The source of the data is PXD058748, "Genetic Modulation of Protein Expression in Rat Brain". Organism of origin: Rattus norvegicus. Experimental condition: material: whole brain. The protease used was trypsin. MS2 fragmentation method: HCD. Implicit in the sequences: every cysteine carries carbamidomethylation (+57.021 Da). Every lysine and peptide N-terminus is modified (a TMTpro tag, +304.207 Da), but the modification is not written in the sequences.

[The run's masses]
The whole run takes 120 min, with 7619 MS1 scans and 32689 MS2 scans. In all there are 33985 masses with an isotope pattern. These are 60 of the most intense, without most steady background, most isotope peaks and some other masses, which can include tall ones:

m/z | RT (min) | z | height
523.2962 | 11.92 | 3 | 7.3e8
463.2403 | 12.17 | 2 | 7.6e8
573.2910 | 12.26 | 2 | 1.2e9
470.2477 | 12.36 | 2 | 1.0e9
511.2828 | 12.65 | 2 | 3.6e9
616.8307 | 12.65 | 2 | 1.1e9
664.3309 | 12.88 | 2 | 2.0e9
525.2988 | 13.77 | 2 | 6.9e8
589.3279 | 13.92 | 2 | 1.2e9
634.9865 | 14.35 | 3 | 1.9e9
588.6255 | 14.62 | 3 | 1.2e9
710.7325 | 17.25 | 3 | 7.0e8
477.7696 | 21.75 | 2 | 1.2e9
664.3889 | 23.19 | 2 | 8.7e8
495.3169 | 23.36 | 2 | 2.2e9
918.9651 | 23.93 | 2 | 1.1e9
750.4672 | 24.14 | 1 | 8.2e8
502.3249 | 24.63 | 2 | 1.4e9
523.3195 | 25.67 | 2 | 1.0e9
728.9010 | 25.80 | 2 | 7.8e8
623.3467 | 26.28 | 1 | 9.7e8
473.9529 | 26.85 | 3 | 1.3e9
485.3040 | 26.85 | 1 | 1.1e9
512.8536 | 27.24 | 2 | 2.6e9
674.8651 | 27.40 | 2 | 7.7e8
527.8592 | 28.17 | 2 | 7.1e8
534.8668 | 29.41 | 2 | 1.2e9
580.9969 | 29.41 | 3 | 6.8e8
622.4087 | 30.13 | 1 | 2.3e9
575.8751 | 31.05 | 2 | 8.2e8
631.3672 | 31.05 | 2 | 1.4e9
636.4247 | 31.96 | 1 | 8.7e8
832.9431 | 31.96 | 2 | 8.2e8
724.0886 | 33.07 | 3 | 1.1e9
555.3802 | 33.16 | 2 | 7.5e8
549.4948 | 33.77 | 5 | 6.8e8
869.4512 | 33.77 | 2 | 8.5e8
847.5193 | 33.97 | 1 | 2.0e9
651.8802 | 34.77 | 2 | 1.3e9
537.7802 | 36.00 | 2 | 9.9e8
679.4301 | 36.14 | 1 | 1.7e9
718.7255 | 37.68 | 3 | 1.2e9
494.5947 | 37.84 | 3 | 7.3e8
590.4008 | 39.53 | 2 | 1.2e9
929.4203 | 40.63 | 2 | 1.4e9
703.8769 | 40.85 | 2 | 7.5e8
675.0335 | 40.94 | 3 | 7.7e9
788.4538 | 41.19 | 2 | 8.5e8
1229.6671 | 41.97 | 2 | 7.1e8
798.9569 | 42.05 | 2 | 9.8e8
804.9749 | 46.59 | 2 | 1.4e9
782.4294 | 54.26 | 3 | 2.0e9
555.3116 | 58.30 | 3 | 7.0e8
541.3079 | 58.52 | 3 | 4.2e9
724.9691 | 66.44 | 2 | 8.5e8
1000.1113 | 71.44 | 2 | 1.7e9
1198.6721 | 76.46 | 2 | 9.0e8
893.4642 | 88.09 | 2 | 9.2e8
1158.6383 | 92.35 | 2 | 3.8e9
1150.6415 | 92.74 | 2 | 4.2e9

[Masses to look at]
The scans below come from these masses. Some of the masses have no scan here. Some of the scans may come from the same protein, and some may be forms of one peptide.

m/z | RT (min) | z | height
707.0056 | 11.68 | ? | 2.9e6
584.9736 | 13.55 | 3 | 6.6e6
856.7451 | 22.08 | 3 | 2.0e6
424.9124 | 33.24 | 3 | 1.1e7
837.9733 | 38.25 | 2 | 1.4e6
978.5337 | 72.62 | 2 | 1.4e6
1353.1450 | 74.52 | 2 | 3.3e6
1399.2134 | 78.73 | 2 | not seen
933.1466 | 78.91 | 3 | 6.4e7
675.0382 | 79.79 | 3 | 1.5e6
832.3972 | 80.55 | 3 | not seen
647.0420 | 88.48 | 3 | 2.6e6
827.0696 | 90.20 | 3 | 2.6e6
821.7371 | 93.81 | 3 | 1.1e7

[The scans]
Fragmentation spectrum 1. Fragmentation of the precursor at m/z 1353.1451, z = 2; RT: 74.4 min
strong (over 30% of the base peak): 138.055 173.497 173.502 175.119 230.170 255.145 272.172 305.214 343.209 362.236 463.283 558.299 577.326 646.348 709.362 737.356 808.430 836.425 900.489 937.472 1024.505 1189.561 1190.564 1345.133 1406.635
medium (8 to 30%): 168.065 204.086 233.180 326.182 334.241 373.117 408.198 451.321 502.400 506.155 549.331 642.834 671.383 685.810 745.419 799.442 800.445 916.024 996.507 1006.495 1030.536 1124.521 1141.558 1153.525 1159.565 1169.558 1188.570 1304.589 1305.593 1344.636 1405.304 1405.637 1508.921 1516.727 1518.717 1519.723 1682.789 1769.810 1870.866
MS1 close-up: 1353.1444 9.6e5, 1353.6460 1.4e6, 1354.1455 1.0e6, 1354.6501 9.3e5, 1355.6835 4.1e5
First choice: GTNCVTSYLTDCETQLSQAPR (confident, 99%)
Fragment assignments: y1 at 175.119, y2-NH3 at 255.145, y2 at 272.172, cleaved tag at 305.214, y3-NH3 at 326.182, a1 at 334.241, y3 at 343.209, b1 at 362.236, b2 at 463.283, internal TDCE at 506.155, a3 at 549.331, y5 at 558.299, b3 at 577.326, y6 at 671.383, a4 at 709.362, b4 at 737.356, y7 at 799.442, a5 at 808.430, b5 at 836.425, y8 at 900.489, b6 at 937.472, a7 at 996.507, b7-H2O at 1006.495, b7 at 1024.505, b8-H2O at 1169.558, y10 at 1189.561, y10 M+1 at 1190.564, y11 at 1304.589, y11 M+1 at 1305.593, parent-NH3 2+ at 1344.636, parent-NH3 2+ M+1 at 1345.133, y12 at 1405.637, y12 M+1 at 1406.635, b11 at 1516.727, y13 at 1518.717, y13 M+1 at 1519.723

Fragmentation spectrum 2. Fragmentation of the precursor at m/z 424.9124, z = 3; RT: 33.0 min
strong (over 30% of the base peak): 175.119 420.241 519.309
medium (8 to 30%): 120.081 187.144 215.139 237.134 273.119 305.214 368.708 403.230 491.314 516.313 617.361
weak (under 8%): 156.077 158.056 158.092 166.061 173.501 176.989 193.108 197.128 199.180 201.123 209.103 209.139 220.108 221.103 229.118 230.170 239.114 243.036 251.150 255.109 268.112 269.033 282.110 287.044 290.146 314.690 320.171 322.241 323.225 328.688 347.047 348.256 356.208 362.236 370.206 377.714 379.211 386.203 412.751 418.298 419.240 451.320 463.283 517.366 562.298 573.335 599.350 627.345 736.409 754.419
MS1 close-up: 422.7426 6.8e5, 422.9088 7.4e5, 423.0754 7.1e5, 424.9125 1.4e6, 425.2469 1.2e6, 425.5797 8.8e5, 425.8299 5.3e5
First choice: DVHTLLDR (confident, 99%)
Fragment assignments: y1-NH3 at 158.092, y1 at 175.119, internal TL-CO at 187.144, internal TL-H2O at 197.128, internal LD-CO at 201.123, internal VH-CO at 209.139, internal TL at 215.139, internal HT-H2O at 221.103, internal LD at 229.118, internal VH at 237.134, internal HT at 239.114, y2-NH3 at 273.119, y2 at 290.146, cleaved tag at 305.214, b3 2+ at 328.688, y6-H2O 2+ at 368.708, b4-H2O 2+ at 370.206, y6 2+ at 377.714, b4 2+ at 379.211, y3-NH3 at 386.203, y3 at 403.230, parent-NH3 3+ at 419.240, b1 at 420.241, a2 at 491.314, y4 at 516.313, b2 at 519.309, y5-H2O at 599.350, y5 at 617.361, y6-H2O at 736.409, y6 at 754.419

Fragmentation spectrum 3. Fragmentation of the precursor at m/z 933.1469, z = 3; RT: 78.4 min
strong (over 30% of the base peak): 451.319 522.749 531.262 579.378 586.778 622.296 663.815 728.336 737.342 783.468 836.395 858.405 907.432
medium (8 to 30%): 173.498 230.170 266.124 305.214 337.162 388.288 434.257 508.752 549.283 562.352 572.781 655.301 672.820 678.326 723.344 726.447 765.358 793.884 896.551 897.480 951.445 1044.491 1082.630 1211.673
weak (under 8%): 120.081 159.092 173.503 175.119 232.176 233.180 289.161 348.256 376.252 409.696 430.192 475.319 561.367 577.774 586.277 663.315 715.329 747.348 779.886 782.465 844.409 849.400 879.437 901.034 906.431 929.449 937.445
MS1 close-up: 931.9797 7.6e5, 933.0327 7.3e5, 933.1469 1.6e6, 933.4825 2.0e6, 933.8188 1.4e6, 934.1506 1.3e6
First choice: EDESAAHQATEIEWLGFQK (confident, 99%)
Fragment assignments: F immonium at 120.081, W immonium at 159.092, internal HQ at 266.124, cleaved tag at 305.214, internal AHQ at 337.162, internal QATE at 430.192, b1 at 434.257, y1 at 451.319, b7 2+ at 522.749, b2 at 549.283, y2-H2O at 561.367, y2-NH3 at 562.352, b8-H2O 2+ at 577.774, y2 at 579.378, b8 2+ at 586.778, b9 2+ at 622.296, b10-H2O 2+ at 663.815, b10 2+ at 672.820, b3 at 678.326, y3 at 726.447, b11-H2O 2+ at 728.336, b11 2+ at 737.342, b4-H2O at 747.348, b4 at 765.358, y4 at 783.468, b12 2+ at 793.884, b5 at 836.395, b13-H2O 2+ at 849.400, b13 2+ at 858.405, a6 at 879.437, y5 at 896.551, b6 at 907.432, b14 2+ at 951.445, b7 at 1044.491, y6 at 1082.630, y7 at 1211.673

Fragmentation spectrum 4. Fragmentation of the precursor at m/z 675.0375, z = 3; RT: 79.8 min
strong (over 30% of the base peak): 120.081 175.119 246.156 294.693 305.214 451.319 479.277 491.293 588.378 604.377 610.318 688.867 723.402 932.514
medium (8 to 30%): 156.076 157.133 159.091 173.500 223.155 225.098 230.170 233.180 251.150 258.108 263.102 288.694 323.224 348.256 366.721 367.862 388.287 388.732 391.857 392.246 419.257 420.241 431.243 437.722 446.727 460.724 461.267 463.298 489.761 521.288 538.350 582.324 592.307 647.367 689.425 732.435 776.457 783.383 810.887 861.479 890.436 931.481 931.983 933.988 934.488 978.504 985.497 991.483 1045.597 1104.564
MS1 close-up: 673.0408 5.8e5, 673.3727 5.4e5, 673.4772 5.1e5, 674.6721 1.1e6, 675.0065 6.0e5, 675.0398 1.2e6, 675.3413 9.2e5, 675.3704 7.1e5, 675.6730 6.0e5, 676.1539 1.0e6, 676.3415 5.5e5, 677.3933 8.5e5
First choice: WLQEALSDSTHK (fairly confident, 90%)
Fragment assignments: W immonium at 159.091, y2 2+ at 294.693, cleaved tag at 305.214, y4 2+ at 388.732, y1 at 451.319, a1 at 463.298, y6 2+ at 489.761, b1 at 491.293, y2 at 588.378, b2 at 604.377, y3 at 689.425, b3 at 732.435, y4 at 776.457, b4 at 861.479, b5 at 932.514, b6 at 1045.597

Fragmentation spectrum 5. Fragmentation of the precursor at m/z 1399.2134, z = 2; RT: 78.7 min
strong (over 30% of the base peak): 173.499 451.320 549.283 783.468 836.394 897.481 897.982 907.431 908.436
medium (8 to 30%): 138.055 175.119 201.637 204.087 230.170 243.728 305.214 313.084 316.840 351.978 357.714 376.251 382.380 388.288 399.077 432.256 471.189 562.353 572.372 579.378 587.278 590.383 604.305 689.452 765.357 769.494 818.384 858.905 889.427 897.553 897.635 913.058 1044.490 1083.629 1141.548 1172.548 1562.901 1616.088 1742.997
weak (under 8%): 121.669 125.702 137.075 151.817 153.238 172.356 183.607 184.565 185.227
Same neutral mass as scan 3, in a different charge state and at about the same time. The peaks in common include scan 3's b2, b4, b5, b6, b7, y1, y2 and y4.
First choice: EDESAAHQATEIEWLGFQK (confident, 99%)
Fragment assignments: cleaved tag at 305.214, y1 at 451.320, b2 at 549.283, y2-NH3 at 562.353, y2 at 579.378, b4 at 765.357, y4 at 783.468, b5-H2O at 818.384, b5 at 836.394, b6-H2O at 889.427, b6 at 907.431, b6 M+1 at 908.436, b7 at 1044.490, b8 at 1172.548

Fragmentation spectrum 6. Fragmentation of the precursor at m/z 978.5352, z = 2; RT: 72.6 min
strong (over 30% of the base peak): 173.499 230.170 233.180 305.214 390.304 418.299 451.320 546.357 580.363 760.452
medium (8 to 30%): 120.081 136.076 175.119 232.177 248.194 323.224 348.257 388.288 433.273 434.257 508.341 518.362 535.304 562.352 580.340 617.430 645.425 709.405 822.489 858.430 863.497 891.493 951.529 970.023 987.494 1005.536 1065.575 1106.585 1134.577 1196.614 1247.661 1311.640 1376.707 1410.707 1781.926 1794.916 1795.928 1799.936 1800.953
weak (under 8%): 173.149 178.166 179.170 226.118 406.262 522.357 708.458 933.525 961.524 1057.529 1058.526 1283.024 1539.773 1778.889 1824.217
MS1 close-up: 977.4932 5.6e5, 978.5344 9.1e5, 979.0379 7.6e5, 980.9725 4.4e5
First choice: LQVDMNELEEK (confident, 99%)
Fragment assignments: cleaved tag at 305.214, a1 at 390.304, b1 at 418.299, y1 at 451.320, a2 at 518.362, b2 at 546.357, y2-H2O at 562.352, y2 at 580.363, a3 at 617.430, b3 at 645.425, y3 at 709.405, b4 at 760.452, y4 at 822.489, a5 at 863.497, b5 at 891.493, y5-H2O at 933.525, y5 at 951.529, parent-NH3 2+ at 970.023, b6 at 1005.536, y6 at 1065.575, a7 at 1106.585, b7 at 1134.577, y7 at 1196.614, b8 at 1247.661, y8 at 1311.640, b9 at 1376.707, y9 at 1410.707

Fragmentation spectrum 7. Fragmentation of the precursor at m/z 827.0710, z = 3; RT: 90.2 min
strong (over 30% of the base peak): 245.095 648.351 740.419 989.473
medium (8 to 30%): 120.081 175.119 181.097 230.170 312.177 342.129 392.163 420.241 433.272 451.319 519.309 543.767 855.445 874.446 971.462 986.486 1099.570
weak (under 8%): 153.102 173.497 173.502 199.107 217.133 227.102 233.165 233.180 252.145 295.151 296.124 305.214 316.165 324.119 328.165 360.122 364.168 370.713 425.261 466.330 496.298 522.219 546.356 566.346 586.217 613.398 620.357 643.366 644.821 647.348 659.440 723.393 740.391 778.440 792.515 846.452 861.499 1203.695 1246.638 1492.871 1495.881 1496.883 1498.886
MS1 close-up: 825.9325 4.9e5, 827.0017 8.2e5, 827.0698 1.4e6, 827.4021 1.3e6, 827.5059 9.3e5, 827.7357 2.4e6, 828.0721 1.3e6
First choice: DVEPEDPM[Oxidation]FLMDPFAIHR (confident, 99%)
Fragment assignments: F immonium at 120.081, y1 at 175.119, internal EP-CO at 199.107, internal EP at 227.102, internal PM[Oxidation] at 245.095, y2-NH3 at 295.151, cleaved tag at 305.214, y2 at 312.177, internal PFA at 316.165, internal PED-H2O at 324.119, internal PED at 342.129, internal DPM[Oxidation] at 360.122, y6 2+ at 370.713, internal PM[Oxidation]F at 392.163, b1 at 420.241, y3 at 425.261, y4 at 496.298, b2 at 519.309, internal PEDPM[Oxidation] at 586.217, a3 at 620.357, y5 at 643.366, b3 at 648.351, y6-NH3 at 723.393, y6 at 740.419, a5 at 846.452, y7 at 855.445, b5 at 874.446, b6-H2O at 971.462, y8 at 986.486, b6 at 989.473, y9 at 1099.570, y10 at 1246.638

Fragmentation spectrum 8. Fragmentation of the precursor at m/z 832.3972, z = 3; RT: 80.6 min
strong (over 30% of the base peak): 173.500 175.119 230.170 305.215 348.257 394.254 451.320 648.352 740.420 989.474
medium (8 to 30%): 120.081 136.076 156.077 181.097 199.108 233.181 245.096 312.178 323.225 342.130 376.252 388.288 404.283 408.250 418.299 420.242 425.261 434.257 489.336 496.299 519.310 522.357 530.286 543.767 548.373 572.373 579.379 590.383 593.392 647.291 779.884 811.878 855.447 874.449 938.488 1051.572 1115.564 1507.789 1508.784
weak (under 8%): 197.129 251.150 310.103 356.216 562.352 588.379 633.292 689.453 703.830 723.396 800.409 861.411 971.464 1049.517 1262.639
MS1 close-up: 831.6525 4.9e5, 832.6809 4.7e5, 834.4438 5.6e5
Against scan 7, this peptide measures about 15.98 Da heavier. The peaks in common include scan 7's b5, b6, y1, y2, y3, y4, y6 and y7. Moved by the same mass: scan 7's y9 to 1115.564, y10 to 1262.639.
First choice: DVEPEDPM[Oxidation]FLM[Oxidation]DPFAIHR (confident, 99%)
Fragment assignments: F immonium at 120.081, y1 at 175.119, cleaved tag at 305.215, y2 at 312.178, internal PED at 342.130, b1 at 420.242, y3 at 425.261, y4 at 496.299, b2 at 519.310, b3 at 648.352, y6-NH3 at 723.396, y6 at 740.420, y7 at 855.447, b5 at 874.449, y8-CH4SO at 938.488, b6-H2O at 971.464, b6 at 989.474, y9-CH4SO at 1051.572, y9 at 1115.564, y10 at 1262.639

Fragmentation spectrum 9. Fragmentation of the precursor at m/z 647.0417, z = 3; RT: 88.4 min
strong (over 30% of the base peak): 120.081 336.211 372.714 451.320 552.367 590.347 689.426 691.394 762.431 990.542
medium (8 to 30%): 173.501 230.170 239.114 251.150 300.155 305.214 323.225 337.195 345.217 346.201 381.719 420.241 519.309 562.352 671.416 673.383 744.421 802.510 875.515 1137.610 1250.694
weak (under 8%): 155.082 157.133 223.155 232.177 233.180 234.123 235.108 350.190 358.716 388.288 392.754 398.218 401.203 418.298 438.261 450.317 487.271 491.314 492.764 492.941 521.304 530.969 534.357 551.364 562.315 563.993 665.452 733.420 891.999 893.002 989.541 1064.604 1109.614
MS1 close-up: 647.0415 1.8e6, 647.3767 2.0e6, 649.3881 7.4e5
First choice: DVATALDFLHTK (confident, 99%)
Fragment assignments: F immonium at 120.081, internal LH-CO at 223.155, internal HT at 239.114, internal LH at 251.150, internal ALD at 300.155, cleaved tag at 305.214, y3-H2O 2+ at 336.211, y3 2+ at 345.217, y4-H2O 2+ at 392.754, internal FLH at 398.218, internal TALD at 401.203, b1 at 420.241, y1 at 451.320, a2 at 491.314, b2 at 519.309, y2-H2O at 534.357, y2 at 552.367, a3 at 562.352, b3 at 590.347, y3-H2O at 671.416, b4-H2O at 673.383, y3 at 689.426, b4 at 691.394, b5-H2O at 744.421, b5 at 762.431, y4 at 802.510, b6 at 875.515, b7 at 990.542, y6 at 1064.604, a8 at 1109.614, b8 at 1137.610, b9 at 1250.694

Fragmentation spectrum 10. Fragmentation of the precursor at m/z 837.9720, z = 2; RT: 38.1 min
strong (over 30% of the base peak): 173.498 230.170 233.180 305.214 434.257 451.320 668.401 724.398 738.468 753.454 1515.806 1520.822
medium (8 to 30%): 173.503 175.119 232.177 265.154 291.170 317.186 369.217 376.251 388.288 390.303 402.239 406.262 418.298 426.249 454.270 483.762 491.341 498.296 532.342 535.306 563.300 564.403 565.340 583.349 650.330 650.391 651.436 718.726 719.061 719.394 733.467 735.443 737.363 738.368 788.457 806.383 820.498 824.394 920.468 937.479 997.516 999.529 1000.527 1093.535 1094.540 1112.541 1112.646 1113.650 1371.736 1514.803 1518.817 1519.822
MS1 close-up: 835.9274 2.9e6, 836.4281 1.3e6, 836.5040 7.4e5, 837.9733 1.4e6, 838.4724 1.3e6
First choice: EESSSISSLK (confident, 99%)
Fragment assignments: cleaved tag at 305.214, a1 at 406.262, b1 at 434.257, y1 at 451.320, a2 at 535.306, b2 at 563.300, y2 at 564.403, b3 at 650.330, y3 at 651.436, b4 at 737.363, y4 at 738.468, b5-H2O at 806.383, b5 at 824.394, b6 at 937.479, b8-H2O at 1093.535, b8-H2O M+1 at 1094.540, y8 at 1112.646, y8 M+1 at 1113.650

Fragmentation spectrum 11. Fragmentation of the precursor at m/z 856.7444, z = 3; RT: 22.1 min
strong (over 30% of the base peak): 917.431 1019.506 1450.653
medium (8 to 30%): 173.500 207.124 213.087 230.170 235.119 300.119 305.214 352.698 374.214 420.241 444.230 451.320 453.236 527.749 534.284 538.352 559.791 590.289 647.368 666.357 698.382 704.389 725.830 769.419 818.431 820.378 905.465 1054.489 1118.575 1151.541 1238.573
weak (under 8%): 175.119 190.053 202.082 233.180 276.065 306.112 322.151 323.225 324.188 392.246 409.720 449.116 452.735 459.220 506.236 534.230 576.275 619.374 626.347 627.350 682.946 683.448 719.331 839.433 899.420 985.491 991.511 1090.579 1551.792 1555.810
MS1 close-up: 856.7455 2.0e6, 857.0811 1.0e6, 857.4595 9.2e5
First choice: DNLGNSNVPDSPHPTESEAAGR (confident, 99%)
Fragment assignments: y1 at 175.119, internal NS at 202.082, internal PH-CO at 207.124, internal PD at 213.087, internal PH at 235.119, internal PDS at 300.119, cleaved tag at 305.214, internal SPH at 322.151, y4 at 374.214, a1 at 392.246, b1 at 420.241, y9 2+ at 459.220, y10 2+ at 527.749, internal PDSPH at 534.230, b2 at 534.284, y11 2+ at 576.275, y6 at 590.289, a3 at 619.374, b3 at 647.368, b4 at 704.389, y7 at 719.331, y14 2+ at 725.830, b5 at 818.431, y8 at 820.378, y9-H2O at 899.420, b6 at 905.465, y9 at 917.431, a7 at 991.511, b7 at 1019.506, y10 at 1054.489, a8 at 1090.579, b8 at 1118.575, y11 at 1151.541, y12 at 1238.573, y14 at 1450.653

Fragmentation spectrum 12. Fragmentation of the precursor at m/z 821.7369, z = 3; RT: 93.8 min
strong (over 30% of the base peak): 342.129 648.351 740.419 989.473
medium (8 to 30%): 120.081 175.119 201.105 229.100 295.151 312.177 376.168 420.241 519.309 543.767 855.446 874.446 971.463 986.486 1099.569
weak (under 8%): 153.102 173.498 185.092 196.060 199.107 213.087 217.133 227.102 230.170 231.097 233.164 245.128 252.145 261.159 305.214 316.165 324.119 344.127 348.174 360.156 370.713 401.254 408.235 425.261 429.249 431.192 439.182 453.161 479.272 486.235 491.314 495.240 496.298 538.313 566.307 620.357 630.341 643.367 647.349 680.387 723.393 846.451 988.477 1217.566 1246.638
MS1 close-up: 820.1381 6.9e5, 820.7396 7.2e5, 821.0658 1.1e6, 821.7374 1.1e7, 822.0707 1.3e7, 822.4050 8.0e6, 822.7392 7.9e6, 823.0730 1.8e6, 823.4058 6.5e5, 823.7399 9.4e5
Relative to scan 7, this peptide measures about 16.00 Da lighter. Recurring here: that scan's y4, y5, y6, y6 2+, y7, y8, y9 and y10.
First choice: DVEPEDPMFLMDPFAIHR (confident, 99%)
Fragment assignments: F immonium at 120.081, y1 at 175.119, internal DP-CO at 185.092, internal EP-CO at 199.107, internal PM-CO at 201.105, internal DP at 213.087, internal PF-CO at 217.133, internal EP at 227.102, internal PM at 229.100, internal FL-CO at 233.164, internal PF at 245.128, internal FL at 261.159, y2-NH3 at 295.151, cleaved tag at 305.214, y2 at 312.177, internal PFA at 316.165, internal PED-H2O at 324.119, internal PED at 342.129, internal DPM at 344.127, internal LMD at 360.156, y6 2+ at 370.713, internal PMF at 376.168, y3-NH3 at 408.235, b1 at 420.241, y3 at 425.261, internal PFAI at 429.249, internal DPFA at 431.192, internal PEDP at 439.182, y4-NH3 at 479.272, a2 at 491.314, y4 at 496.298, b2 at 519.309, internal PFAIH at 566.307, a3 at 620.357, b3-H2O at 630.341, y5 at 643.367, b3 at 648.351, y6-NH3 at 723.393, y6 at 740.419, a5 at 846.451, y7 at 855.446, b5 at 874.446, b6-H2O at 971.463, y8 at 986.486, b6 at 989.473, y9 at 1099.569, b8 at 1217.566, y10 at 1246.638

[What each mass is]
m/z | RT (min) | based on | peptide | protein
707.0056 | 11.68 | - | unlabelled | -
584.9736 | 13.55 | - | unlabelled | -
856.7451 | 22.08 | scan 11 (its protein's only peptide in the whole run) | DNLGNSNVPDSPHPTESEAAGR | Mia2 (rests on one peptide)
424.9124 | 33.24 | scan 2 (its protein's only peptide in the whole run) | DVHTLLDR | Exosc4 (rests on one peptide)
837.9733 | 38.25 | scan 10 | EESSSISSLK | Tmf1
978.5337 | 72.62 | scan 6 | LQVDMNELEEK | Tmf1
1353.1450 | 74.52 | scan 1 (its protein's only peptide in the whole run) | GTNCVTSYLTDCETQLSQAPR | Faah (rests on one peptide)
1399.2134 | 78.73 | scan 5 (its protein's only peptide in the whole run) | EDESAAHQATEIEWLGFQK | Ermn (rests on one peptide)
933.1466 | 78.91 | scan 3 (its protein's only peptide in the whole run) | EDESAAHQATEIEWLGFQK | Ermn (rests on one peptide)
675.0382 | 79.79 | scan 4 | WLQEALSDSTHK | Cog2
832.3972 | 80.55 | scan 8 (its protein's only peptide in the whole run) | DVEPEDPM[Oxidation]FLM[Oxidation]DPFAIHR | Mlf2 (rests on one peptide)
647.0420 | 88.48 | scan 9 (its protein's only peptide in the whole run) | DVATALDFLHTK | Mknk1 (rests on one peptide)
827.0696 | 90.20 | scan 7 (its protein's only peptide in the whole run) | DVEPEDPM[Oxidation]FLMDPFAIHR | Mlf2 (rests on one peptide)
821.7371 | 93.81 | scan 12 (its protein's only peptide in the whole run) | DVEPEDPMFLMDPFAIHR | Mlf2 (rests on one peptide)

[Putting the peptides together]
- Scans 6 and 10: 2 peptides of TATA element modulatory factor 1 (Tmf1, A0A0G2JZ48). These scans cover residues 488-497 and 639-649 of its 1095 residues.